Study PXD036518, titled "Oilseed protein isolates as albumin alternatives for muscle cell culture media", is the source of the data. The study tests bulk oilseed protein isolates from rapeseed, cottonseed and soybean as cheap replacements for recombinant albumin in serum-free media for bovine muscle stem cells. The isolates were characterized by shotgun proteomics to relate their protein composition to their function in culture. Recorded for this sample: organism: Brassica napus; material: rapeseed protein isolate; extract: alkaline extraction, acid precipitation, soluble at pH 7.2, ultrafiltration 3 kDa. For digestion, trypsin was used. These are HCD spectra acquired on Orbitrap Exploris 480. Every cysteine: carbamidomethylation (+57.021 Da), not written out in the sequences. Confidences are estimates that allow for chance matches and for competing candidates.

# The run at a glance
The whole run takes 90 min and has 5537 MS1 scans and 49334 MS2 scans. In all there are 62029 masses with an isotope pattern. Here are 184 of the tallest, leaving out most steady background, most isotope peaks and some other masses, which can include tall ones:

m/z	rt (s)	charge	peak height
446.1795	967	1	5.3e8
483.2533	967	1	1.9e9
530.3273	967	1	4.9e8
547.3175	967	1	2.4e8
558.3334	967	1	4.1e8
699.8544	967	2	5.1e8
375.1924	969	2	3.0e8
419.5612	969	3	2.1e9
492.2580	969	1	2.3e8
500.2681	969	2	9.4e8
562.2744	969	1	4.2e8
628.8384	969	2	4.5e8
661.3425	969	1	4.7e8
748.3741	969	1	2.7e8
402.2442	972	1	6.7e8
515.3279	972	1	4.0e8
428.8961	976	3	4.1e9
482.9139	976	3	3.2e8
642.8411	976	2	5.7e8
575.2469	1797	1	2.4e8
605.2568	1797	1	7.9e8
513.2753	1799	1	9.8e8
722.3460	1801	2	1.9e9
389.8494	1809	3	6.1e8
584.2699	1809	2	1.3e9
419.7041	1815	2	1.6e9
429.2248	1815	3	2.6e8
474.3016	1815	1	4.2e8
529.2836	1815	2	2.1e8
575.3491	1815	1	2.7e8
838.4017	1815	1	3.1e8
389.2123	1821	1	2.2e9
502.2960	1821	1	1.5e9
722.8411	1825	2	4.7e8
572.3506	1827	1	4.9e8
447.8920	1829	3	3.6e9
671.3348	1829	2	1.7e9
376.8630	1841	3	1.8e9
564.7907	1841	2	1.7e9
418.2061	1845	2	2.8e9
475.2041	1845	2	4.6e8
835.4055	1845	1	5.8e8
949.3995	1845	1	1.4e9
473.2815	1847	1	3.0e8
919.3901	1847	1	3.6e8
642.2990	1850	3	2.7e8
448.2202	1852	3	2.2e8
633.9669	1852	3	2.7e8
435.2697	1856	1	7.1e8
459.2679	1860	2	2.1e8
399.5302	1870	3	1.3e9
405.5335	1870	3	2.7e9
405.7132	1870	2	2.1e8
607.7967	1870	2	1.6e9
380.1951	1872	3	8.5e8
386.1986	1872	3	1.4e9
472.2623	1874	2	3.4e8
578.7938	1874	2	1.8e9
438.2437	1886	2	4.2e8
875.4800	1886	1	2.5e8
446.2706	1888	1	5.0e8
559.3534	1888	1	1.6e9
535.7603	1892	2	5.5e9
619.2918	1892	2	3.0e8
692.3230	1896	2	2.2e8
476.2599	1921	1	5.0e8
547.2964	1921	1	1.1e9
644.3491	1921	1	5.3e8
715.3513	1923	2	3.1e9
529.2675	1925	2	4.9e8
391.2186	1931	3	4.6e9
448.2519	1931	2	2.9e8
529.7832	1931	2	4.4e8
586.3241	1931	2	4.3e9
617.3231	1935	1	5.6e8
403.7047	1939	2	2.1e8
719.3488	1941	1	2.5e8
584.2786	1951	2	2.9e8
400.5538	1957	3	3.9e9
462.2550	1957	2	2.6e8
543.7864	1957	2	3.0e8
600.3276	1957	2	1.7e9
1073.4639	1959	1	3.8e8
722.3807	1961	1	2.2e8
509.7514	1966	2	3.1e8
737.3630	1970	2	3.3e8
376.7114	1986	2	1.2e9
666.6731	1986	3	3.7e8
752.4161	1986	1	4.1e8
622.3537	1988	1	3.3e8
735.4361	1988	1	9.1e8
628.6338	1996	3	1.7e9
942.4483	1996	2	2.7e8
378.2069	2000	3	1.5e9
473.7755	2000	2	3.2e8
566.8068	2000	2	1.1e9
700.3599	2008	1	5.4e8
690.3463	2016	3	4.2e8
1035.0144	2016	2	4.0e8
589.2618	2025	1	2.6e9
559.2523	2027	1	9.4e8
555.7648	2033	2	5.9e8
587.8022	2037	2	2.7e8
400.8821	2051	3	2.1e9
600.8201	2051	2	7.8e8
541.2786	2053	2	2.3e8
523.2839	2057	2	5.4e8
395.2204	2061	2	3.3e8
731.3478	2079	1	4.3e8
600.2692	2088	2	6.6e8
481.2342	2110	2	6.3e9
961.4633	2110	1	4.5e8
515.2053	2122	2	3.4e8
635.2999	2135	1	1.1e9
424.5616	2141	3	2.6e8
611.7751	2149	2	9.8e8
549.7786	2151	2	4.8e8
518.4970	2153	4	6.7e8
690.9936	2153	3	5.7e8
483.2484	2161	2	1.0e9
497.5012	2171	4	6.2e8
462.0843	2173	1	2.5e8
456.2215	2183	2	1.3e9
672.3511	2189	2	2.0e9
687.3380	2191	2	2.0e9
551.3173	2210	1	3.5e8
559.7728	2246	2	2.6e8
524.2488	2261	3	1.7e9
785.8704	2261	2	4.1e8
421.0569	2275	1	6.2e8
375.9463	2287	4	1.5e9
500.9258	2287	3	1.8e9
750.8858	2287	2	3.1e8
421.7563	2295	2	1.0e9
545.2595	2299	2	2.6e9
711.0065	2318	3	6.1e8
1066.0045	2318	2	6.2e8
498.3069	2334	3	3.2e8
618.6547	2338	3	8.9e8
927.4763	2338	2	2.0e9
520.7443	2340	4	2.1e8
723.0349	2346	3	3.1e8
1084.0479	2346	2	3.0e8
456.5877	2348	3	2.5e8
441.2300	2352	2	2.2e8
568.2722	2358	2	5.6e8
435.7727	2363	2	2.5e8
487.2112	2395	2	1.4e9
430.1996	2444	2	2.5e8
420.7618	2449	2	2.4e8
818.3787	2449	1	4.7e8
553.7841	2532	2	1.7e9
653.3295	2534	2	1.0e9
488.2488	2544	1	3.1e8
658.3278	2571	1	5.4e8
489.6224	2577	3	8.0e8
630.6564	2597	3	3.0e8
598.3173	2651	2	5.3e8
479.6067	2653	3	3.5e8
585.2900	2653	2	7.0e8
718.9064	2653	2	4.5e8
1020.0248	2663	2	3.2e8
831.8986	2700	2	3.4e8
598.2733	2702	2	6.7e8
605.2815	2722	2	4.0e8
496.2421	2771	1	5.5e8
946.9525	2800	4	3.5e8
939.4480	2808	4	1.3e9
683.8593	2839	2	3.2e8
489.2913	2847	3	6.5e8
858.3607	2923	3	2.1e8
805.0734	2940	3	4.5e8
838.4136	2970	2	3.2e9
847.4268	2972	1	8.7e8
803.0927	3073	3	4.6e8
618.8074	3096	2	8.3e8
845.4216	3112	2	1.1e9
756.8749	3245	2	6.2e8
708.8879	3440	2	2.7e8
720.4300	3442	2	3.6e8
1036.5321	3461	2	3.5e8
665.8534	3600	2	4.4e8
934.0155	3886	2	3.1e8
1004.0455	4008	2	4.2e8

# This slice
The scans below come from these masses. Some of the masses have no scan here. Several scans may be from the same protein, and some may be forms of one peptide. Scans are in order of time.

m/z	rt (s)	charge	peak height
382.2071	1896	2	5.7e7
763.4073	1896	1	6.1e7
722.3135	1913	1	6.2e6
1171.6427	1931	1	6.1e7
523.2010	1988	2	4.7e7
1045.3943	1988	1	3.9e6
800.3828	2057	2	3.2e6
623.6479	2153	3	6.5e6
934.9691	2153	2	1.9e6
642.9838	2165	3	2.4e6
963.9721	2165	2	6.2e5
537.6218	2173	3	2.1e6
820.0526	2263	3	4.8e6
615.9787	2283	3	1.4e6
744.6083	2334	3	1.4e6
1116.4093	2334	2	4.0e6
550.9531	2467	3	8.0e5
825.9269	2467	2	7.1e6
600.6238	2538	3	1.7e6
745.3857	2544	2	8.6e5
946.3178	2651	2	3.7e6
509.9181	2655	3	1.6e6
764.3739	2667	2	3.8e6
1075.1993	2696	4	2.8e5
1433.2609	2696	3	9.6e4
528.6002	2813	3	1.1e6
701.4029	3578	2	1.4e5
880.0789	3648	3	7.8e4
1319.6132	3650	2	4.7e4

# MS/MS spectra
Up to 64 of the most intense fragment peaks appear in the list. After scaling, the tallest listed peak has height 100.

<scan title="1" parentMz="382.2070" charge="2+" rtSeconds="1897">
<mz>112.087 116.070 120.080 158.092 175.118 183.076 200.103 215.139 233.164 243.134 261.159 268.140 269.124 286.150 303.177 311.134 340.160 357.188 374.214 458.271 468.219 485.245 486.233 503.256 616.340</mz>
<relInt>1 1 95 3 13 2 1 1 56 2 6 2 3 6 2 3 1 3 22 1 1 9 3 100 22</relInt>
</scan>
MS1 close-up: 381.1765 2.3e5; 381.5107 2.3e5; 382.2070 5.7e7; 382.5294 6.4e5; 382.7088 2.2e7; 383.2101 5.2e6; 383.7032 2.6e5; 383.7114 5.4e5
Interpreted peaks: 112.087 is R-NH3 immonium | 120.080 is F immonium | 158.092 is y1-NH3 | 175.118 is y1 | 200.103 is internal AAG | 215.139 is internal LE-CO | 233.164 is a2 | 243.134 is internal LE | 261.159 is b2 | 286.150 is y3-NH3 | 303.177 is y3 | 357.188 is y4-NH3 | 374.214 is y4 | 485.245 is y5-H2O | 486.233 is y5-NH3 | 503.256 is y5 | 616.340 is y6
Best match: FLEAAGR - almost certain

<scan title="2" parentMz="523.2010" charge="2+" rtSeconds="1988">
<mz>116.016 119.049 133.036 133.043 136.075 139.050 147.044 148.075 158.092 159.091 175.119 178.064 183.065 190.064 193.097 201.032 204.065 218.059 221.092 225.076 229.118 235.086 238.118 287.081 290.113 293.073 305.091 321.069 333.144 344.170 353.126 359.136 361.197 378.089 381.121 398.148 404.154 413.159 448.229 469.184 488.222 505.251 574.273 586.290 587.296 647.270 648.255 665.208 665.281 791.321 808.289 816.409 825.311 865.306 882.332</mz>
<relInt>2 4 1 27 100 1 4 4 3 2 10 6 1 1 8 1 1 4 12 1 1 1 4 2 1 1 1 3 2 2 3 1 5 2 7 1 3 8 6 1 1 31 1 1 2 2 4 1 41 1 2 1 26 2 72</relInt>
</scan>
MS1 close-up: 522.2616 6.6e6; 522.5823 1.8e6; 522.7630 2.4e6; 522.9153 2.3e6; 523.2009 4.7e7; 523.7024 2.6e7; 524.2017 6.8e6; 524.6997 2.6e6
Interpreted peaks: 133.043 is C(cam) immonium | 136.075 is Y immonium | 158.092 is y1-NH3 | 159.091 is W immonium | 175.119 is y1 | 190.064 is internal GC-CO | 193.097 is a2 | 218.059 is internal GC | 221.092 is b2 | 287.081 is internal CGS-H2O | 293.073 is internal CC-CO | 305.091 is internal CGS | 321.069 is internal CC | 333.144 is y5(2+) | 344.170 is y2-NH3 | 353.126 is a3 | 361.197 is y2 | 378.089 is internal GCC | 381.121 is b3 | 404.154 is y6-H2O(2+) | 413.159 is y6(2+) | 448.229 is y3 | 488.222 is y4-NH3 | 505.251 is y4 | 647.270 is y5-H2O | 648.255 is y5-NH3 | 665.281 is y5 | 808.289 is y6-NH3 | 825.311 is y6 | 865.306 is y7-NH3 | 882.332 is y7
Best match: YGCCGSWR - almost certain

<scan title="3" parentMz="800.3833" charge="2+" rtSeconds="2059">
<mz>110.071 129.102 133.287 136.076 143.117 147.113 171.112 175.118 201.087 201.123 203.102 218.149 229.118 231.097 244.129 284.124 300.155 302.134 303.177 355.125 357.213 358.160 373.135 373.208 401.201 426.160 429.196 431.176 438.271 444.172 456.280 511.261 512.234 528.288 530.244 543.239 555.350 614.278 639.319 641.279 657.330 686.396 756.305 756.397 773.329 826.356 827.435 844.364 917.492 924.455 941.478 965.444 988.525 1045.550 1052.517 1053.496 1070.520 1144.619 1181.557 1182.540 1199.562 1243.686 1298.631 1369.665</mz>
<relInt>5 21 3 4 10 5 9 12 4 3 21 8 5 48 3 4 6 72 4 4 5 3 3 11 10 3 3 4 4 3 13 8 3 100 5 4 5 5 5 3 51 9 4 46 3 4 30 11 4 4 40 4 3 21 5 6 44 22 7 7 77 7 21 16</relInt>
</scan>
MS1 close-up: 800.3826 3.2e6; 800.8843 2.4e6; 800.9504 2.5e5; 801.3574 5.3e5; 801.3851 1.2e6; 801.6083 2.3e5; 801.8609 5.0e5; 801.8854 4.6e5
Interpreted peaks: 143.117 is internal AV-CO | 171.112 is internal AV | 175.118 is y1 | 201.087 is internal EA | 201.123 is internal VE-CO | 203.102 is a2 | 229.118 is internal VE | 231.097 is b2 | 284.124 is b3-H2O | 300.155 is internal EAV | 302.134 is b3 | 303.177 is y2 | 355.125 is internal EEN-H2O | 358.160 is internal VEE | 373.135 is internal EEN | 373.208 is a4 | 401.201 is b4 | 429.196 is internal EAVE | 444.172 is internal EENA | 511.261 is y4-NH3 | 512.234 is b5-H2O | 528.288 is y4 | 530.244 is b5 | 639.319 is y5-H2O | 641.279 is b6-H2O | 657.330 is y5 | 756.305 is b7-NH3 | 756.397 is y6 | 773.329 is b7 | 826.356 is b8-H2O | 827.435 is y7 | 844.364 is b8 | 924.455 is y8-NH3 | 941.478 is y8 | 1052.517 is y9-H2O | 1053.496 is y9-NH3 | 1070.520 is y9 | 1181.557 is y10-H2O | 1182.540 is y10-NH3 | 1199.562 is y10 | 1298.631 is y11 | 1369.665 is y12
Best match: TEAVEENAVEPQQR - almost certain

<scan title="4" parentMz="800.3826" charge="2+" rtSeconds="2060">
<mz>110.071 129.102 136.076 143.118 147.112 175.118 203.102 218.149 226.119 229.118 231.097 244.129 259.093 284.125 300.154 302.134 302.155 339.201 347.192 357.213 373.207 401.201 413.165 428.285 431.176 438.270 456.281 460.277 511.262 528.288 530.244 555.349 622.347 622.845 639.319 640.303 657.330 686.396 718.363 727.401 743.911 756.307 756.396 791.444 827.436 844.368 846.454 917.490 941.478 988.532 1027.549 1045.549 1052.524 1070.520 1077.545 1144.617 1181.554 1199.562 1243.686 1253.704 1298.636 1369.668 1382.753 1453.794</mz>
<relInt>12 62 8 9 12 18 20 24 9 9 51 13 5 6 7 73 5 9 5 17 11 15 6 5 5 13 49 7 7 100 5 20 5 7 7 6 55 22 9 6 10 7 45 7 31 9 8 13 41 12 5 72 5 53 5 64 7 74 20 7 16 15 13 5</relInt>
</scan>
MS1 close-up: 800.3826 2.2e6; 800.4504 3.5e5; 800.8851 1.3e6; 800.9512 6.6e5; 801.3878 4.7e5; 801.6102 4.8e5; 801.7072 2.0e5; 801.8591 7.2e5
The same precursor as scan 3 and at about the same time. The peaks in common include that scan's y5, y6, y7, y8, y9, y10, y11 and y12.
Interpreted peaks: 175.118 is y1 | 203.102 is a2 | 226.119 is internal PQ | 229.118 is internal VE | 231.097 is b2 | 259.093 is internal EE | 284.125 is b3-H2O | 300.154 is internal EAV | 302.134 is b3 | 373.207 is a4 | 401.201 is b4 | 511.262 is y4-NH3 | 528.288 is y4 | 530.244 is b5 | 639.319 is y5-H2O | 640.303 is y5-NH3 | 657.330 is y5 | 756.307 is b7-NH3 | 756.396 is y6 | 827.436 is y7 | 844.368 is b8 | 941.478 is y8 | 1070.520 is y9 | 1181.554 is y10-H2O | 1199.562 is y10 | 1298.636 is y11 | 1369.668 is y12
Best match: TEAVEENAVEPQQR - almost certain

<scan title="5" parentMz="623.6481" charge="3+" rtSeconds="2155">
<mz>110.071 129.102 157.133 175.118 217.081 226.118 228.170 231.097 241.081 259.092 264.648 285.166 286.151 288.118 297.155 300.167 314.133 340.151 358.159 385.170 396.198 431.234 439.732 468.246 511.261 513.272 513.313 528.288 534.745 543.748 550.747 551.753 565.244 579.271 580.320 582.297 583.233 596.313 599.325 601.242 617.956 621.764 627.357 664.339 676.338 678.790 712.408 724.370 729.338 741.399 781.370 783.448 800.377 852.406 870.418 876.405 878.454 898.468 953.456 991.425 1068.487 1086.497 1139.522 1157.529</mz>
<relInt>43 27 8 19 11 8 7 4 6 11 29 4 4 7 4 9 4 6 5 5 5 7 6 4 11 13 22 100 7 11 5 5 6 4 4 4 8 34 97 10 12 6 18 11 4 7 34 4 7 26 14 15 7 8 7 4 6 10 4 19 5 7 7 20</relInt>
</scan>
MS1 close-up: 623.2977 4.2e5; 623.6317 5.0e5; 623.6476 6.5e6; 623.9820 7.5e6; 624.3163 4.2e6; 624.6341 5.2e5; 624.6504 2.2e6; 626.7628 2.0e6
Interpreted peaks: 175.118 is y1 | 217.081 is internal SE | 226.118 is internal PQ | 228.170 is internal VK | 231.097 is a2 | 241.081 is b2-H2O | 259.092 is b2 | 264.648 is y4(2+) | 285.166 is y2-H2O | 286.151 is y2-NH3 | 288.118 is internal SEA | 297.155 is internal APQ | 300.167 is y5(2+) | 314.133 is internal PSE | 340.151 is b3-H2O | 358.159 is b3 | 385.170 is internal PSEA | 431.234 is y3 | 468.246 is b4-H2O | 511.261 is y4-NH3 | 528.288 is y4 | 534.745 is b10-H2O(2+) | 543.748 is b10(2+) | 579.271 is b11(2+) | 582.297 is y5-NH3 | 599.325 is y5 | 601.242 is internal PSEATD | 712.408 is y6 | 781.370 is b7-H2O | 783.448 is y7 | 852.406 is b8-H2O | 870.418 is b8 | 898.468 is y8 | 953.456 is b9-H2O | 1068.487 is b10-H2O | 1086.497 is b10 | 1139.522 is b11-H2O | 1157.529 is b11
Best match: EEVKPSEATDAIAPQQR - almost certain

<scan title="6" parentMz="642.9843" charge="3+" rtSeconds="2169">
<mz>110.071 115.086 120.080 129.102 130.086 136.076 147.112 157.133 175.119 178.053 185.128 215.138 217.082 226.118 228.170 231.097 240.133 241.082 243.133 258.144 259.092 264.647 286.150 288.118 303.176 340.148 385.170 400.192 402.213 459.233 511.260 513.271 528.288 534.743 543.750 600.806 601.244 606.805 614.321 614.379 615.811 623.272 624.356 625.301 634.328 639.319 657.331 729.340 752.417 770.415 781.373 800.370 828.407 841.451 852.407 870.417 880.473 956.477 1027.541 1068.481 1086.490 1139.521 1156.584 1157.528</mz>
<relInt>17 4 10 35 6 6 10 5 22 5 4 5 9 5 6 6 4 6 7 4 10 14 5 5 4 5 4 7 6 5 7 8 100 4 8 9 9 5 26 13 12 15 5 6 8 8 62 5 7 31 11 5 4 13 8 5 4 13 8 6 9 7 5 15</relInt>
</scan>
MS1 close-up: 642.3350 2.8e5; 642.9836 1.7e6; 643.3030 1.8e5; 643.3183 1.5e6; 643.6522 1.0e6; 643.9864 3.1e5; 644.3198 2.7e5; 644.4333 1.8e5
Interpreted peaks: 157.133 is internal AI-CO | 175.119 is y1 | 185.128 is internal AI | 215.138 is internal IE-CO | 217.082 is internal SE | 226.118 is internal PQ | 228.170 is internal VK | 231.097 is a2 | 241.082 is b2-H2O | 243.133 is internal IE | 259.092 is b2 | 264.647 is y4(2+) | 286.150 is y2-NH3 | 288.118 is internal SEA | 303.176 is y2 | 340.148 is b3-H2O | 385.170 is internal PSEA | 400.192 is b7(2+) | 511.260 is y4-NH3 | 528.288 is y4 | 534.743 is b10-H2O(2+) | 543.750 is b10(2+) | 601.244 is internal PSEATD | 639.319 is y5-H2O | 657.331 is y5 | 770.415 is y6 | 781.373 is b7-H2O | 841.451 is y7 | 852.407 is b8-H2O | 870.417 is b8 | 956.477 is y8 | 1068.481 is b10-H2O | 1086.490 is b10 | 1139.521 is b11-H2O | 1157.528 is b11
Best match: EEVKPSEATDAIEPQQR - almost certain

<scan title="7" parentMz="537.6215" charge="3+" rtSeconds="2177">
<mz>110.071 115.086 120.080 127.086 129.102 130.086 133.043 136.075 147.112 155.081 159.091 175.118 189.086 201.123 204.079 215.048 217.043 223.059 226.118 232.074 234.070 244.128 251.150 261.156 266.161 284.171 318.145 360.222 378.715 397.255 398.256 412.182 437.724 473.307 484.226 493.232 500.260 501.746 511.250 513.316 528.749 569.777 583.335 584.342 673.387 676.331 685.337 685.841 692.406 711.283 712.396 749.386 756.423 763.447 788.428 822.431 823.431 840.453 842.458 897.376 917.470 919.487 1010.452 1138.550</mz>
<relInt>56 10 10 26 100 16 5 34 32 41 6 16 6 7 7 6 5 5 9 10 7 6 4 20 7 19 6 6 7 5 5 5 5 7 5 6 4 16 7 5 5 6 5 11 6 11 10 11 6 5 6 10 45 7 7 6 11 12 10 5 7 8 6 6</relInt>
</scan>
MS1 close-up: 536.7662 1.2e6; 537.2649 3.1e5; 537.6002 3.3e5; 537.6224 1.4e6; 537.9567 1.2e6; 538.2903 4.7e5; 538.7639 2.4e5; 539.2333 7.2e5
Interpreted peaks: 110.071 is H immonium | 129.102 is y1-H2O | 130.086 is y1-NH3 | 147.112 is y1 | 159.091 is W immonium | 244.128 is y2-NH3 | 261.156 is y2 | 360.222 is y3 | 473.307 is y4 | 569.777 is b9(2+) | 584.342 is y5-H2O | 676.331 is y11-H2O(2+) | 685.337 is y11(2+) | 685.841 is y11(2+) 13C | 749.386 is y12(2+) | 788.428 is y6 | 823.431 is b7 | 917.470 is y7 | 1138.550 is b9
Best match: IKEVSHEWELVNK - almost certain

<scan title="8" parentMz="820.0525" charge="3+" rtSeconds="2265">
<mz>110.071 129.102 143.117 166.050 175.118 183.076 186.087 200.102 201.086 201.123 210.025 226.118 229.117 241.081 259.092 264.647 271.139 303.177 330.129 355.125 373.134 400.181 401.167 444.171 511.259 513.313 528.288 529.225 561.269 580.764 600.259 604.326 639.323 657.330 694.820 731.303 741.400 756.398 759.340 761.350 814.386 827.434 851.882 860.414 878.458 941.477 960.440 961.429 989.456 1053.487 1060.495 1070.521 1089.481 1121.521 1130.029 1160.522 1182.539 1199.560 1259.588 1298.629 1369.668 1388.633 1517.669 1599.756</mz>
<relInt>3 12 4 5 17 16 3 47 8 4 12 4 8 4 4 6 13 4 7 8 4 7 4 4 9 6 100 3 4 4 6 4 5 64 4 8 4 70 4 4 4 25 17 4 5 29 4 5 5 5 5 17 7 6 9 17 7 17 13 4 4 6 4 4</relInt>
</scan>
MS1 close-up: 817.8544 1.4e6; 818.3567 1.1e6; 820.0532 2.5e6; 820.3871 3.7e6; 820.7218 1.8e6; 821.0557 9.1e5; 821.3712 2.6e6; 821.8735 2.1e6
Relative to scan 3, this peptide measures about 858.38 Da heavier. Recurring here: scan 3's y5, y6, y7, y8, y9, y10, y11 and y12. Moved by the same mass: that scan's b2 to 1089.481 (b10 here), b3 to 1160.522 (b11 here), b4 to 1259.588 (b12 here), b5 to 1388.633 (b13 here).
Interpreted peaks: 175.118 is y1 | 183.076 is b2-NH3 | 186.087 is internal NA | 200.102 is b2 | 201.086 is internal AE | 201.123 is internal VE-CO | 226.118 is internal PQ | 229.117 is internal VE | 241.081 is internal EE-H2O | 259.092 is internal EE | 264.647 is y4(2+) | 271.139 is b3 | 303.177 is y2 | 330.129 is internal AEE | 355.125 is internal EEN-H2O | 373.134 is internal EEN | 400.181 is b4 | 401.167 is internal AEEA | 444.171 is internal EENA | 511.259 is y4-NH3 | 528.288 is y4 | 529.225 is b5 | 580.764 is b11(2+) | 600.259 is b6 | 639.323 is y5-H2O | 657.330 is y5 | 694.820 is b13(2+) | 731.303 is b7 | 756.398 is y6 | 759.340 is b14(2+) | 827.434 is y7 | 851.882 is b16(2+) | 941.477 is y8 | 960.440 is b9 | 1053.487 is y9-NH3 | 1070.521 is y9 | 1089.481 is b10 | 1121.521 is y20-NH3(2+) | 1130.029 is y20(2+) | 1160.522 is b11 | 1182.539 is y10-NH3 | 1199.560 is y10 | 1259.588 is b12 | 1298.629 is y11 | 1369.668 is y12 | 1388.633 is b13 | 1517.669 is b14 | 1599.756 is y14
Best match: AQAEEAMKTEAVEENAVEPQQR - almost certain

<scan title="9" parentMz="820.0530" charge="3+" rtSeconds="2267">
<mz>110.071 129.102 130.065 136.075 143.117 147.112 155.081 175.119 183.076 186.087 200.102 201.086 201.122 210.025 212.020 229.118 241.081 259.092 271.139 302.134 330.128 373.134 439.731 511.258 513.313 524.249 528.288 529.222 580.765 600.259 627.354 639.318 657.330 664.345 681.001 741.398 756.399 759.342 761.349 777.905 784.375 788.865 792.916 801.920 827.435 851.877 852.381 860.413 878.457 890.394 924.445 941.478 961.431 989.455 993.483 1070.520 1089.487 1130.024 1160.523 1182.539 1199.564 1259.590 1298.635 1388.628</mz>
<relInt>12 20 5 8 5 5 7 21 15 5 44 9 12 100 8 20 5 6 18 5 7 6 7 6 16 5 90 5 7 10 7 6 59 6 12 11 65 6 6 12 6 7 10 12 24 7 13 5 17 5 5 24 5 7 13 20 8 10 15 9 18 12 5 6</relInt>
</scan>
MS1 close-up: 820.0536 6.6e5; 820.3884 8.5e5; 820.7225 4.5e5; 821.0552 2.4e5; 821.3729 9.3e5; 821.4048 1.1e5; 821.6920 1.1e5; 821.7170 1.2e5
Same precursor as scan 8 and at about the same time. The peaks in common include that scan's y5, y6, y7, y8, y9, y10, y11 and y20(2+).
Interpreted peaks: 175.119 is y1 | 183.076 is b2-NH3 | 186.087 is internal NA | 200.102 is b2 | 201.086 is internal AE | 201.122 is internal VE-CO | 229.118 is internal VE | 241.081 is internal EE-H2O | 259.092 is internal EE | 271.139 is b3 | 302.134 is internal TEA | 330.128 is internal AEE | 373.134 is internal EEN | 511.258 is y4-NH3 | 528.288 is y4 | 529.222 is b5 | 580.765 is b11(2+) | 600.259 is b6 | 639.318 is y5-H2O | 657.330 is y5 | 756.399 is y6 | 759.342 is b14(2+) | 827.435 is y7 | 851.877 is b16(2+) | 852.381 is b16(2+) 13C | 924.445 is y8-NH3 | 941.478 is y8 | 1070.520 is y9 | 1089.487 is b10 | 1130.024 is y20(2+) | 1160.523 is b11 | 1182.539 is y10-NH3 | 1199.564 is y10 | 1259.590 is b12 | 1298.635 is y11 | 1388.628 is b13
Best match: AQAEEAMKTEAVEENAVEPQQR - almost certain

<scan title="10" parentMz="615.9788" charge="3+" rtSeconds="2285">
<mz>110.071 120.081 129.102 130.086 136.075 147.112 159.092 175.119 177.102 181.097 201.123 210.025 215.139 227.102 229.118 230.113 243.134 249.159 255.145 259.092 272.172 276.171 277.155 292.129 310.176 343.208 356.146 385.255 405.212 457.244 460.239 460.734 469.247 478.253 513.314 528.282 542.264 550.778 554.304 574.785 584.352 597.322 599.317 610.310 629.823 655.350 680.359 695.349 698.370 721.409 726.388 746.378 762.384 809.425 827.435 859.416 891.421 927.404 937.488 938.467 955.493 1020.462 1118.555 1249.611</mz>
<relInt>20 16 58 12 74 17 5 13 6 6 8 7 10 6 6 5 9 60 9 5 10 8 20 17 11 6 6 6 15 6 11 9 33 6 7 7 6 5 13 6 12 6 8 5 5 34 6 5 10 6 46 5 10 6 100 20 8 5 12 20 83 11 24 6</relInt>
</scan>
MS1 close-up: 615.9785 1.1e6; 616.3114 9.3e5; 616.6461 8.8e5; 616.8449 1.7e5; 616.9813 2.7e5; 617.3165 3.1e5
Interpreted peaks: 120.081 is F immonium | 129.102 is y1-H2O | 130.086 is y1-NH3 | 136.075 is Y immonium | 147.112 is y1 | 215.139 is internal IT | 227.102 is internal PE | 243.134 is internal EI | 259.092 is internal EE | 310.176 is y2 | 356.146 is internal PEE | 457.244 is y3 | 469.247 is b8-H2O(2+) | 478.253 is b8(2+) | 528.282 is y4 | 574.785 is y9(2+) | 597.322 is b5 | 599.317 is y5 | 610.310 is p-NH3(3+) | 680.359 is b6-H2O | 695.349 is b12(2+) | 698.370 is b6 | 746.378 is y12(2+) | 762.384 is y6 | 859.416 is y14(2+) | 891.421 is y7 | 937.488 is b8-H2O | 938.467 is b8-NH3 | 955.493 is b8 | 1020.462 is y8 | 1249.611 is y10
Best match: KPEEITKEEYAAFYK - highly likely or KPEELTKEEYAAFYK - less likely
The I/L forms fit the peaks equally well.

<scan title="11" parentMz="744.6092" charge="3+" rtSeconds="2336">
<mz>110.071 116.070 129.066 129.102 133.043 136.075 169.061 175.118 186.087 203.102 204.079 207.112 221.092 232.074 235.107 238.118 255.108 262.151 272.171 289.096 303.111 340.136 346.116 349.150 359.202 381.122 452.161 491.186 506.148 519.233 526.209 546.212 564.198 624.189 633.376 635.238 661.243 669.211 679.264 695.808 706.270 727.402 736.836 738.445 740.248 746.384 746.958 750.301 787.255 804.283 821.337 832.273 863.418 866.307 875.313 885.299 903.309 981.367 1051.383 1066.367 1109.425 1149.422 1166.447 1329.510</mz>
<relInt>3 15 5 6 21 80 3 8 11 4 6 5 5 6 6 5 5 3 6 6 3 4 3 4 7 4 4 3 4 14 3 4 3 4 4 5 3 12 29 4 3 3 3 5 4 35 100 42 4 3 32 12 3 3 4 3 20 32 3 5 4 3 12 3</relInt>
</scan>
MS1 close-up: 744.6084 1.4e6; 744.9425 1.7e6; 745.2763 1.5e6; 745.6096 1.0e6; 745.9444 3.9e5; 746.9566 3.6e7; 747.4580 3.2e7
Interpreted peaks: 116.070 is y1 | 129.066 is internal GA | 133.043 is C(cam) immonium | 136.075 is Y immonium | 186.087 is internal GQ | 204.079 is internal CA-CO | 207.112 is internal AY-CO | 221.092 is b2 | 232.074 is internal CA | 235.107 is internal AY | 272.171 is y2 | 289.096 is internal QC | 303.111 is internal CAA | 340.136 is y5(2+) | 346.116 is internal GQC | 349.150 is internal YGQ | 359.202 is y3 | 381.122 is b3 | 452.161 is internal CGAY | 491.186 is y8(2+) | 519.233 is y4 | 546.212 is y9-H2O(2+) | 564.198 is internal CCSR | 669.211 is b6 | 679.264 is y5 | 750.301 is y6 | 804.283 is a7 | 821.337 is y7 | 832.273 is b7 | 875.313 is a8 | 885.299 is b8-H2O | 903.309 is b8 | 981.367 is y8 | 1066.367 is b9 | 1109.425 is y9 | 1149.422 is y10-NH3 | 1166.447 is y10 | 1329.510 is y11
Best match: YGCCGAYAYGQCAACCSRP - almost certain

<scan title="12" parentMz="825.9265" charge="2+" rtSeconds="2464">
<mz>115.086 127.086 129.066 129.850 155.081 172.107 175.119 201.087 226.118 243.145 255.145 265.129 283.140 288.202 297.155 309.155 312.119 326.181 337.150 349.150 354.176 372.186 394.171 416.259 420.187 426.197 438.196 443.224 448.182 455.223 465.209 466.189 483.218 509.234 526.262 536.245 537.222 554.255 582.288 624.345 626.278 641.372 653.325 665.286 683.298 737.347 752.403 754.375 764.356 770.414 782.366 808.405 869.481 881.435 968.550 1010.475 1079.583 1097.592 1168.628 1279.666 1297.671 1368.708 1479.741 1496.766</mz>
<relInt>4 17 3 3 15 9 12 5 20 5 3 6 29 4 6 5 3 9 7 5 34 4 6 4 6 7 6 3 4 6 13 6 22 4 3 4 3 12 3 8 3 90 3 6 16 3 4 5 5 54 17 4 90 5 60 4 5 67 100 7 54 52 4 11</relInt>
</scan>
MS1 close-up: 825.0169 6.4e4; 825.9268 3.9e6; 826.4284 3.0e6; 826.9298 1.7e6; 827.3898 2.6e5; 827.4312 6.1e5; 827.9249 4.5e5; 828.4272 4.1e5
Interpreted peaks: 127.086 is a2 | 155.081 is b2 | 175.119 is y1 | 201.087 is internal AE | 226.118 is internal PQ | 255.145 is a3 | 265.129 is b3-H2O | 283.140 is b3 | 288.202 is y2 | 297.155 is internal PQA | 326.181 is a4 | 337.150 is b4-NH3 | 354.176 is b4 | 416.259 is y3 | 426.197 is internal PQAE | 455.223 is a5 | 465.209 is b5-H2O | 466.189 is b5-NH3 | 483.218 is b5 | 526.262 is a6 | 536.245 is b6-H2O | 554.255 is b6 | 624.345 is y5-NH3 | 626.278 is internal PQAEAE | 641.372 is y5 | 665.286 is b7-H2O | 683.298 is b7 | 752.403 is y6-H2O | 754.375 is a8 | 764.356 is b8-H2O | 770.414 is y6 | 782.366 is b8 | 869.481 is y7 | 881.435 is b9 | 968.550 is y8 | 1010.475 is b10 | 1079.583 is y9-H2O | 1097.592 is y9 | 1168.628 is y10 | 1279.666 is y11-H2O | 1297.671 is y11 | 1368.708 is y12 | 1479.741 is y13-NH3 | 1496.766 is y13
Best match: GPQAEAEVVEPQQIR - almost certain

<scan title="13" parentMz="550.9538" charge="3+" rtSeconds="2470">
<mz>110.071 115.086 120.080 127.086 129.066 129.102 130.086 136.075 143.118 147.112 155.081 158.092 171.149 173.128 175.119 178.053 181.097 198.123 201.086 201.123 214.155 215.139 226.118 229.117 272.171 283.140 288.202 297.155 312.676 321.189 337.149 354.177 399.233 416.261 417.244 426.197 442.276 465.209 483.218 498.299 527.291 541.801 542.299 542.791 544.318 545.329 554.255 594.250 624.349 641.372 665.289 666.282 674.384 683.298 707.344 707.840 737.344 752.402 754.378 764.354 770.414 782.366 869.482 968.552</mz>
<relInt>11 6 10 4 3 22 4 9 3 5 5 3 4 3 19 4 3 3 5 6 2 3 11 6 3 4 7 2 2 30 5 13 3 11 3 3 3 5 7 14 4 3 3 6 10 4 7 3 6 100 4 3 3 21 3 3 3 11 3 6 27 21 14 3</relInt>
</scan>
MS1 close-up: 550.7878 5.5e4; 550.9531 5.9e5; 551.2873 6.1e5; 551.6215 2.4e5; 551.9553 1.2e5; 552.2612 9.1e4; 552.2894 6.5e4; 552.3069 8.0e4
Same neutral mass as scan 12, at another charge and at about the same time. Shared peaks include scan 12's b8, y1, y2, y3, y5, y6, y7 and y8.
Interpreted peaks: 127.086 is a2 | 155.081 is b2 | 158.092 is y1-NH3 | 175.119 is y1 | 198.123 is internal PQ-CO | 201.086 is internal AE | 201.123 is internal EV-CO | 226.118 is internal PQ | 229.117 is internal EV | 283.140 is b3 | 288.202 is y2 | 297.155 is internal PQA | 312.676 is y5-NH3(2+) | 321.189 is y5(2+) | 337.149 is b4-NH3 | 354.177 is b4 | 399.233 is y3-NH3 | 416.261 is y3 | 426.197 is internal PQAE | 465.209 is b5-H2O | 483.218 is b5 | 527.291 is y4-NH3 | 544.318 is y4 | 554.255 is b6 | 624.349 is y5-NH3 | 641.372 is y5 | 665.289 is b7-H2O | 683.298 is b7 | 752.402 is y6-H2O | 764.354 is b8-H2O | 770.414 is y6 | 782.366 is b8 | 869.482 is y7 | 968.552 is y8
Best match: GPQAEAEVVEPQQIR - almost certain

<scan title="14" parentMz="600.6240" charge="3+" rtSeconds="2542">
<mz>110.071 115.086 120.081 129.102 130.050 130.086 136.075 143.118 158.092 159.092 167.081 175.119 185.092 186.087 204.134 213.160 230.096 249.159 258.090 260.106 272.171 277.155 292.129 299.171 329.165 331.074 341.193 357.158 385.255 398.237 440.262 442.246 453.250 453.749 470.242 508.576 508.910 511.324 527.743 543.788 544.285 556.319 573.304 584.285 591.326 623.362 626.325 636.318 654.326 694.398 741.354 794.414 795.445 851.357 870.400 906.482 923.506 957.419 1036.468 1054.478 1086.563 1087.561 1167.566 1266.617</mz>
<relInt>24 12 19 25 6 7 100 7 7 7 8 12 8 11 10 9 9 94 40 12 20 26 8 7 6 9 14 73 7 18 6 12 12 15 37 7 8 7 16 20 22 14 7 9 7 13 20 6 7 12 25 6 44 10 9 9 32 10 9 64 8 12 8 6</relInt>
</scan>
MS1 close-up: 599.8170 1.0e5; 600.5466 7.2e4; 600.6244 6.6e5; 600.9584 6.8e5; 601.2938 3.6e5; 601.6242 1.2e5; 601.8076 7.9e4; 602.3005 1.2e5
Interpreted peaks: 110.071 is H immonium | 129.102 is y1-H2O | 130.086 is y1-NH3 | 136.075 is Y immonium | 167.081 is internal PS-H2O | 185.092 is internal PS | 204.134 is y2 | 213.160 is internal VI | 230.096 is internal PC-CO | 249.159 is a2 | 258.090 is internal PC | 260.106 is internal CV | 277.155 is b2 | 341.193 is y3 | 357.158 is internal PCV | 440.262 is y4 | 470.242 is internal PCVI | 508.576 is y14(3+) | 508.910 is y14(3+) 13C | 527.743 is y10(2+) | 584.285 is y11(2+) | 626.325 is y6 | 654.326 is internal PCVIPS | 741.354 is y7 | 870.400 is y8 | 957.419 is y9 | 1036.468 is y10-H2O | 1054.478 is y10 | 1167.566 is y11
Best match: LYPCVIPSEDGEVHGK - almost certain

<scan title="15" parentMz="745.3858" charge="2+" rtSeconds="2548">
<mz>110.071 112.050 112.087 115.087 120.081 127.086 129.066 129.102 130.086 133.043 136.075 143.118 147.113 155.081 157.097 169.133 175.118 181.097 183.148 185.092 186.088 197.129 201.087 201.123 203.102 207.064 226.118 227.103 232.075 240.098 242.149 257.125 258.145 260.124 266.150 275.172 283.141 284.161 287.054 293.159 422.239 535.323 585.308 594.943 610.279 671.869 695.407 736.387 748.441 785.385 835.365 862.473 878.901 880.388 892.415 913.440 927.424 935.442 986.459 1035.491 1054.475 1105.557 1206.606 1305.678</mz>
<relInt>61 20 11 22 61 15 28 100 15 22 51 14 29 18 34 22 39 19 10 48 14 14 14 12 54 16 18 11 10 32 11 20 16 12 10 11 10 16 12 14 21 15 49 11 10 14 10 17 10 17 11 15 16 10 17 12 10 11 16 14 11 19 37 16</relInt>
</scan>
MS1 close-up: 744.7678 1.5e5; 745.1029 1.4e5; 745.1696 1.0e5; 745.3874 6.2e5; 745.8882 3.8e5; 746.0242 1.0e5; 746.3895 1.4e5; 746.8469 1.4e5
Interpreted peaks: 120.081 is F immonium | 129.102 is y1-H2O | 130.086 is y1-NH3 | 147.113 is y1 | 157.097 is a2 | 185.092 is b2 | 258.145 is y2-NH3 | 266.150 is b3-H2O | 275.172 is y2 | 284.161 is b3 | 422.239 is y3 | 535.323 is y4 | 610.279 is b6-H2O | 736.387 is p-H2O(2+) | 748.441 is y6 | 862.473 is y7 | 1105.557 is y9 | 1206.606 is y10 | 1305.678 is y11
Best match: SPVTNENNVLFQK - almost certain

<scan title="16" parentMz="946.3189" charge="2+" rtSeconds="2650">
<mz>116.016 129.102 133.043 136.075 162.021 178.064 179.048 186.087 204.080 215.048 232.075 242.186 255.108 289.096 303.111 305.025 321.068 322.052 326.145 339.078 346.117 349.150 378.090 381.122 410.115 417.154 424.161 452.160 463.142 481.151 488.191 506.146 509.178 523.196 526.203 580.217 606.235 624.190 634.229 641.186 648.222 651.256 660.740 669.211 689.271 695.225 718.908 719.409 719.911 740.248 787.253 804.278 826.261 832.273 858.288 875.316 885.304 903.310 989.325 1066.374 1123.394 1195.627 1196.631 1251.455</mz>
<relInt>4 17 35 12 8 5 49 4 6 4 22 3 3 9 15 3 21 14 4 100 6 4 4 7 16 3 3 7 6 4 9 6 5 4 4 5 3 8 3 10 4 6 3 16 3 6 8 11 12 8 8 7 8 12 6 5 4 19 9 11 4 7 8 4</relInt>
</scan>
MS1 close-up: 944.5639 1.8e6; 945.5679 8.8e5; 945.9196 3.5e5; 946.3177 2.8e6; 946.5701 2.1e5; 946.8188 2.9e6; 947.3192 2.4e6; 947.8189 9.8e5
Against scan 11, this peptide measures about 340.18 Da lighter. Recurring here: that scan's b3, b6, b7, b8 and b9. Moved by the same mass: scan 11's y4 to 179.048 (y1 here), y5 to 339.078 (y2 here), y6 to 410.115 (y3 here), y7 to 481.151 (y4 here), y8 to 641.186 (y5 here).
Interpreted peaks: 133.043 is C(cam) immonium | 136.075 is Y immonium | 179.048 is y1 | 186.087 is internal GQ | 204.080 is internal CA-CO | 232.075 is internal CA | 289.096 is internal QC | 303.111 is internal CAA | 321.068 is y2-H2O | 339.078 is y2 | 346.117 is internal GQC | 349.150 is internal YGQ | 378.090 is internal GCC | 381.122 is b3 | 410.115 is y3 | 417.154 is internal GQCA | 452.160 is internal CGAY | 463.142 is y4-H2O | 481.151 is y4 | 509.178 is internal YGQC | 641.186 is y5 | 669.211 is b6 | 804.278 is a7 | 826.261 is y7 | 832.273 is b7 | 875.316 is a8 | 885.304 is b8-H2O | 903.310 is b8 | 989.325 is y8 | 1066.374 is b9 | 1123.394 is b10 | 1251.455 is b11
Best match: YGCCGAYAYGQCAACC - almost certain

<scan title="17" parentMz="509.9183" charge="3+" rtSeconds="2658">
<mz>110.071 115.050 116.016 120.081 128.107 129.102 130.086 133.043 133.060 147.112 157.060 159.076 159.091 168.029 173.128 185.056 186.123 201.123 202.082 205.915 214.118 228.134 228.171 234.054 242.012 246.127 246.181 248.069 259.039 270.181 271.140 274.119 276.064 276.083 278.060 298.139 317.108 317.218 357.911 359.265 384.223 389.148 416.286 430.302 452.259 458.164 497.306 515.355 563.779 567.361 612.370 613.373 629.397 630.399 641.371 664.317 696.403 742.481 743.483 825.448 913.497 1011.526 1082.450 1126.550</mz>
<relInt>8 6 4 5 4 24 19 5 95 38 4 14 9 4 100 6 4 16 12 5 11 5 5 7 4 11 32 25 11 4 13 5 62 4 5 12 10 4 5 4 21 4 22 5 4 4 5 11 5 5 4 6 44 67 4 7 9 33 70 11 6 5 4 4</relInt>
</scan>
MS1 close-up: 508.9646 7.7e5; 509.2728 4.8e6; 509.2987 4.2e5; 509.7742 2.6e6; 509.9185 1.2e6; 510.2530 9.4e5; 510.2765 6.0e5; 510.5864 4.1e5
Interpreted peaks: 110.071 is H immonium | 129.102 is y1-H2O | 130.086 is y1-NH3 | 147.112 is y1 | 159.091 is W immonium | 173.128 is a2 | 201.123 is b2 | 228.171 is y2-H2O | 246.181 is y2 | 317.108 is internal SND | 317.218 is y3 | 430.302 is y4 | 563.779 is y9(2+) | 567.361 is y5 | 664.317 is y11(2+) | 696.403 is y6 | 825.448 is y7 | 1011.526 is y8 | 1126.550 is y9
Best match: SLSNDWEEHLAVK - almost certain
Likely co-fragmented peptide: DCINVGIVK, charge 2, m/z 509.27; its peaks: 276.064 is b2 | 359.265 is y3 | 389.148 is b3 | 416.286 is y4 | 515.355 is y5 | 629.397 is y6 | 742.481 is y7

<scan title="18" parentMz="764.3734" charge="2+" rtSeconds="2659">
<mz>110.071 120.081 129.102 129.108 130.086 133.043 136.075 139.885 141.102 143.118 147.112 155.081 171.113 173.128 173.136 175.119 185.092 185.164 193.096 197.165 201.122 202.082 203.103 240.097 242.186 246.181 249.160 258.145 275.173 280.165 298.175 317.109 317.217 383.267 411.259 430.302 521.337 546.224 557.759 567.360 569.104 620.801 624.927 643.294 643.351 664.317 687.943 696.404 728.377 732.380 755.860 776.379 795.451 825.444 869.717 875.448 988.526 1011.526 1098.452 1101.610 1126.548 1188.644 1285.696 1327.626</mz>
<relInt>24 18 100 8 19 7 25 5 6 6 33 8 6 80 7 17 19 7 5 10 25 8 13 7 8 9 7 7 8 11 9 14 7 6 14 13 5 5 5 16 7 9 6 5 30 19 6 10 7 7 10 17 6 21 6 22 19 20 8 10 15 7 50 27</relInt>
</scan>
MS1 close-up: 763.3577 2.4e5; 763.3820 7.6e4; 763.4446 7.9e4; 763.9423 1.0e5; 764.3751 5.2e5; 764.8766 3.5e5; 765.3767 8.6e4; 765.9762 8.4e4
The same neutral mass as scan 17, at another charge and at about the same time. The peaks in common include that scan's y3, y4, y5, y6, y7, y8, y9 and y11(2+).
Interpreted peaks: 110.071 is H immonium | 129.102 is y1-H2O | 130.086 is y1-NH3 | 147.112 is y1 | 173.128 is a2 | 201.122 is b2 | 246.181 is y2 | 317.109 is internal SND | 317.217 is y3 | 430.302 is y4 | 567.360 is y5 | 620.801 is y10(2+) | 664.317 is y11(2+) | 696.404 is y6 | 755.860 is p-NH3(2+) | 825.444 is y7 | 1011.526 is y8 | 1098.452 is b9 | 1126.548 is y9 | 1327.626 is y11
Best match: SLSNDWEEHLAVK - almost certain

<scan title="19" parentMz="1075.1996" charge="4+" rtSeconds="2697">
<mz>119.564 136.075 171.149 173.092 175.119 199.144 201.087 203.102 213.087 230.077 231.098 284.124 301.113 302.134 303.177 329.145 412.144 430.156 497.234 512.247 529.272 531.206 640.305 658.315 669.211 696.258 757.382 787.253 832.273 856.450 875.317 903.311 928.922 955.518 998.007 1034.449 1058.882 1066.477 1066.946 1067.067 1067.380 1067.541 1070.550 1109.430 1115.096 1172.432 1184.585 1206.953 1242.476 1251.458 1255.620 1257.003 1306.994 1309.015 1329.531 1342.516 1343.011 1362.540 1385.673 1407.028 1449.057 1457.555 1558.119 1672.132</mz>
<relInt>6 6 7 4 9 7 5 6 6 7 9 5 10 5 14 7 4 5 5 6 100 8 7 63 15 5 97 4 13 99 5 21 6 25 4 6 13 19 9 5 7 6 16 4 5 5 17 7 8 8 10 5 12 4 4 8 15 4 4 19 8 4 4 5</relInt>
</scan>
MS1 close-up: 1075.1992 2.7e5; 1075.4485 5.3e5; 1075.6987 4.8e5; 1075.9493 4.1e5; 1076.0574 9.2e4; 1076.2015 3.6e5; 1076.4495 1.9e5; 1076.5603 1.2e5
Relative to scan 11, this peptide measures about 2065.96 Da heavier. Recurring here: that scan's b6, b7 and b8.
Interpreted peaks: 136.075 is Y immonium | 171.149 is internal VV-CO | 173.092 is internal AE-CO | 175.119 is y1 | 199.144 is internal VV | 201.087 is internal AE | 203.102 is internal ET-CO | 213.087 is internal ET-H2O | 230.077 is internal ND | 231.098 is internal ET | 284.124 is internal AET-H2O | 301.113 is internal AND | 302.134 is internal AET | 303.177 is y2 | 329.145 is internal NDV | 430.156 is internal EAND | 497.234 is internal PQAAE | 512.247 is y4-NH3 | 529.272 is y4 | 640.305 is y5-H2O | 658.315 is y5 | 669.211 is b6 | 757.382 is y6 | 832.273 is b7 | 856.450 is y7 | 875.317 is a8 | 903.311 is b8 | 955.518 is y8 | 1058.882 is b18(2+) | 1070.550 is y9 | 1184.585 is y10 | 1206.953 is b21(2+) | 1242.476 is b22(2+) | 1251.458 is b11 | 1255.620 is y11 | 1306.994 is b23(2+) | 1342.516 is b24(2+) | 1343.011 is b24(2+) 13C | 1407.028 is b25(2+) | 1457.555 is b26(2+) | 1672.132 is b30(2+)
Best match: YGCCGAYAYGQCAACCSRPQAAEAETEANDVVVEPEQR - almost certain

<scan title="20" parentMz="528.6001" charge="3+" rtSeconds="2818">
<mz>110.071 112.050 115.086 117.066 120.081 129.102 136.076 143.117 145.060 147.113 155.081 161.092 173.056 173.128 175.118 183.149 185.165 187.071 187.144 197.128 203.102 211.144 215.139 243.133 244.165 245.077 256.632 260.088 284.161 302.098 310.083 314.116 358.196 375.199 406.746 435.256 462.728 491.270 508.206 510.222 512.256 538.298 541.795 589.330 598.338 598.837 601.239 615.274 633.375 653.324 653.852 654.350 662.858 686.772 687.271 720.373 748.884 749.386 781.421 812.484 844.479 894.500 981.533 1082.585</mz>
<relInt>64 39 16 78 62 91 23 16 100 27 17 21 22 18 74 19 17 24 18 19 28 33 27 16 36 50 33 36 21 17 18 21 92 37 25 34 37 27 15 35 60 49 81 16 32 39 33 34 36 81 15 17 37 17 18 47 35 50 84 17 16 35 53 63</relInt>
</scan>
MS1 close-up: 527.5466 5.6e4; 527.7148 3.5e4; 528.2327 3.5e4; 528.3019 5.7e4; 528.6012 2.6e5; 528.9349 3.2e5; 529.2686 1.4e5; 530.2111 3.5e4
Interpreted peaks: 117.066 is a2 | 136.076 is Y immonium | 145.060 is b2 | 173.056 is internal GD | 175.118 is y1 | 187.144 is internal LT-CO | 197.128 is internal LT-H2O | 215.139 is internal LT | 243.133 is internal EL | 245.077 is internal DE | 260.088 is b3 | 302.098 is internal GDE | 491.270 is y8(2+) | 538.298 is y4 | 541.795 is y9(2+) | 589.330 is y10-H2O(2+) | 598.338 is y10(2+) | 598.837 is y10(2+) 13C | 653.324 is y5 | 653.852 is y11-H2O(2+) | 654.350 is y11-NH3(2+) | 662.858 is y11(2+) | 720.373 is y12(2+) | 748.884 is y13(2+) | 749.386 is y13(2+) 13C | 781.421 is y6 | 894.500 is y7 | 981.533 is y8 | 1082.585 is y9
Best match: SGDELTSLKDYVTR - highly likely

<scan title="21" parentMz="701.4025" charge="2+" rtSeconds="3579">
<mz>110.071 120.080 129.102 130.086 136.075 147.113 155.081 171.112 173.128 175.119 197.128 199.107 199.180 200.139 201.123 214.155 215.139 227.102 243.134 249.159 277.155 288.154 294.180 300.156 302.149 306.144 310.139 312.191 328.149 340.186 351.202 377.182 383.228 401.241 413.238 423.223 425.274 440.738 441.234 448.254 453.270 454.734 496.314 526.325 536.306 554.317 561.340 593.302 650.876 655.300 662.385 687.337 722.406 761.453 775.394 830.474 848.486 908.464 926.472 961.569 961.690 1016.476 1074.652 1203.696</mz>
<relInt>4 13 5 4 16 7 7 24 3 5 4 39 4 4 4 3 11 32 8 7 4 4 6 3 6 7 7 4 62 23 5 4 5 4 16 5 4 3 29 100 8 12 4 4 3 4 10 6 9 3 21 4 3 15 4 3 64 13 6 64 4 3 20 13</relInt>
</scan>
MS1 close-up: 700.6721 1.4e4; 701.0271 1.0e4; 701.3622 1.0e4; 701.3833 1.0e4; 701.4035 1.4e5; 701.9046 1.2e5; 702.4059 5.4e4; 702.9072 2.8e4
Interpreted peaks: 120.080 is F immonium | 129.102 is y1-H2O | 130.086 is y1-NH3 | 147.113 is y1 | 155.081 is internal PG | 171.112 is a2 | 173.128 is internal IS-CO | 197.128 is internal TL-H2O | 199.107 is b2 | 201.123 is internal IS | 215.139 is internal TL | 227.102 is internal PE | 243.134 is internal EI | 277.155 is y2-NH3 | 288.154 is internal SVT | 294.180 is y2 | 300.156 is a3 | 302.149 is internal PGF | 310.139 is b3-H2O | 312.191 is internal TLP | 328.149 is b3 | 340.186 is internal PEI | 351.202 is y3 | 401.241 is internal ISVT | 413.238 is a4 | 423.223 is b4-H2O | 441.234 is b4 | 448.254 is y4 | 453.270 is internal PEII | 526.325 is a5 | 536.306 is b5-H2O | 554.317 is b5 | 561.340 is y5 | 650.876 is y12(2+) | 662.385 is y6 | 722.406 is b7-H2O | 761.453 is y7 | 830.474 is y8-H2O | 848.486 is y8 | 961.569 is y9 | 1074.652 is y10 | 1203.696 is y11
Best match: TPEIISVTLPGFK - almost certain

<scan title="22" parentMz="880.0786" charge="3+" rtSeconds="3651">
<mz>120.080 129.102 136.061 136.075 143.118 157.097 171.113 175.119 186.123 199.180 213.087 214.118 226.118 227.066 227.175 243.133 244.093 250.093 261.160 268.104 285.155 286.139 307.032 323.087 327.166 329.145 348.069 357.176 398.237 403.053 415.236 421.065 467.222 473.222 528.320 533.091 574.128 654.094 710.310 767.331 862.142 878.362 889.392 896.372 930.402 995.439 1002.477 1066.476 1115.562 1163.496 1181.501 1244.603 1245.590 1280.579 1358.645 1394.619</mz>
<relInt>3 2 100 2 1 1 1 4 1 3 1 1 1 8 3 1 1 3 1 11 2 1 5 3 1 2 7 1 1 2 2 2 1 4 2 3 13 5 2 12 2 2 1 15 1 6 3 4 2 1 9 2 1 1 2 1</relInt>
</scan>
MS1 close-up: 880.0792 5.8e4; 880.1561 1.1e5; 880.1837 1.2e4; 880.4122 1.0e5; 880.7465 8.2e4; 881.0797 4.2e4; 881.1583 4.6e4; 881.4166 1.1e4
Interpreted peaks: 136.075 is Y immonium | 175.119 is y1 | 199.180 is a2 | 227.175 is b2 | 286.139 is internal VDA | 329.145 is internal NVD | 357.176 is internal LEN | 415.236 is b4 | 467.222 is y3 | 528.320 is b5 | 710.310 is y5 | 767.331 is y6 | 878.362 is y7-H2O | 896.372 is y7 | 995.439 is y8 | 1002.477 is b9 | 1066.476 is y9 | 1115.562 is b10 | 1163.496 is y10-H2O | 1181.501 is y10 | 1244.603 is b11 | 1280.579 is y11 | 1358.645 is b12 | 1394.619 is y12
Best match: LLMGLTDEELENVDAVEGNEYER - almost certain

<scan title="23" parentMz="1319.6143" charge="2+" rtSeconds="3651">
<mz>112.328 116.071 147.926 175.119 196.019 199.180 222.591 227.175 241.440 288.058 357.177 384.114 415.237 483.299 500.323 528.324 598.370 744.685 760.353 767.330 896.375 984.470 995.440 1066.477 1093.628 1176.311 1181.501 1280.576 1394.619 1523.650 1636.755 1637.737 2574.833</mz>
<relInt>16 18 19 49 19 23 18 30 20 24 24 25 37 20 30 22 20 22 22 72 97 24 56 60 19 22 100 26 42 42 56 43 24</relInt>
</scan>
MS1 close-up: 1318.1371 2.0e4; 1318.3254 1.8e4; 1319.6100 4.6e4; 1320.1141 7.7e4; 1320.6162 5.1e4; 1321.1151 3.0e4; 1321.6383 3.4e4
The same neutral mass as scan 22, in a different charge state and at about the same time. Shared peaks include scan 22's y1, y6, y7, y8, y9, y10, y11 and y12.
Interpreted peaks: 175.119 is y1 | 199.180 is a2 | 227.175 is b2 | 357.177 is internal LEN | 415.237 is b4 | 500.323 is a5 | 528.324 is b5 | 767.330 is y6 | 896.375 is y7 | 984.470 is b9-H2O | 995.440 is y8 | 1066.477 is y9 | 1181.501 is y10 | 1280.576 is y11 | 1394.619 is y12 | 1523.650 is y13 | 1636.755 is y14
Best match: LLMGLTDEELENVDAVEGNEYER - almost certain

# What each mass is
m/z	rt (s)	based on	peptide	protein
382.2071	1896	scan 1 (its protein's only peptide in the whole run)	FLEAAGR	Conserved oligomeric Golgi complex subunit 1 (A0A816I697) (rests on one peptide)
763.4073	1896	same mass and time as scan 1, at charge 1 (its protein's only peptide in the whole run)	FLEAAGR	Conserved oligomeric Golgi complex subunit 1 (A0A816I697) (rests on one peptide)
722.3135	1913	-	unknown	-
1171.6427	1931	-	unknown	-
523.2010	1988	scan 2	YGCCGSWR	Uncharacterized protein (A0ABQ8A3Z2)
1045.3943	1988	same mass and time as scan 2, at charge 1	YGCCGSWR	Uncharacterized protein (A0ABQ8A3Z2)
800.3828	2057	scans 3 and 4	TEAVEENAVEPQQR	Uncharacterized protein (A0ABQ8A3Z2)
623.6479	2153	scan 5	EEVKPSEATDAIAPQQR	Uncharacterized protein (A0ABQ8A3Z2)
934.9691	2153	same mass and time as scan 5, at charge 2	EEVKPSEATDAIAPQQR	Uncharacterized protein (A0ABQ8A3Z2)
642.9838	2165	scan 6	EEVKPSEATDAIEPQQR	a variant or close relative of Uncharacterized protein (A0ABQ8A3Z2)
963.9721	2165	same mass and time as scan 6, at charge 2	EEVKPSEATDAIEPQQR	a variant or close relative of Uncharacterized protein (A0ABQ8A3Z2)
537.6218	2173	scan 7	IKEVSHEWELVNK	hypothetical protein (A0A816WS34)
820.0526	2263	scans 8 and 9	AQAEEAMKTEAVEENAVEPQQR	Uncharacterized protein (A0ABQ8A3Z2)
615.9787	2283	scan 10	KPEEITKEEYAAFYK	hypothetical protein (A0A816WS34)
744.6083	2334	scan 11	YGCCGAYAYGQCAACCSRP	Uncharacterized protein (A0ABQ8A3Z2)
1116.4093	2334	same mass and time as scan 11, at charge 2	YGCCGAYAYGQCAACCSRP	Uncharacterized protein (A0ABQ8A3Z2)
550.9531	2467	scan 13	GPQAEAEVVEPQQIR	Uncharacterized protein (A0ABQ8A3Z2)
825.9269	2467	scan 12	GPQAEAEVVEPQQIR	Uncharacterized protein (A0ABQ8A3Z2)
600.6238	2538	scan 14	LYPCVIPSEDGEVHGK	Putative gamma-glutamylcyclotransferase (A0ABQ8DIS0)
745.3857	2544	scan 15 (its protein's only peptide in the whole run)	SPVTNENNVLFQK	Pectinesterase inhibitor domain-containing protein (A0ABQ8B4N0) (rests on one peptide)
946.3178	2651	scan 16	YGCCGAYAYGQCAACC	Uncharacterized protein (A0ABQ8A3Z2)
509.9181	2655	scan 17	SLSNDWEEHLAVK	hypothetical protein (A0A816WS34)
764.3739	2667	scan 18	SLSNDWEEHLAVK	hypothetical protein (A0A816WS34)
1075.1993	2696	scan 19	YGCCGAYAYGQCAACCSRPQAAEAETEANDVVVEPEQR	Uncharacterized protein (A0ABQ8A3Z2)
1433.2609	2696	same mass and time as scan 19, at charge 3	YGCCGAYAYGQCAACCSRPQAAEAETEANDVVVEPEQR	Uncharacterized protein (A0ABQ8A3Z2)
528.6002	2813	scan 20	SGDELTSLKDYVTR	hypothetical protein (A0A816WS34)
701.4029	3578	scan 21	TPEIISVTLPGFK	Putative gamma-glutamylcyclotransferase (A0ABQ8DIS0)
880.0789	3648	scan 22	LLMGLTDEELENVDAVEGNEYER	Putative gamma-glutamylcyclotransferase (A0ABQ8DIS0)
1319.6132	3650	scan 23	LLMGLTDEELENVDAVEGNEYER	Putative gamma-glutamylcyclotransferase (A0ABQ8DIS0)

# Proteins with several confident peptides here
- Scans 2, 3, 4, 5, 6, 8, 9, 11, 12, 13, 16 and 19: 9 peptides of Uncharacterized protein (HID58_063336, A0ABQ8A3Z2) or of its close relatives.
- Scans 7, 10, 17, 18 and 20: 4 peptides of hypothetical protein (DARMORV10_A02P09460.1, A0A816WS34). These scans cover residues 250-262, 270-297 and 440-453 of its 698 residues.
- Scans 14, 21, 22 and 23: 3 peptides of Putative gamma-glutamylcyclotransferase (HID58_015004, A0ABQ8DIS0). These scans cover residues 30-42 and 50-88 of its 166 residues.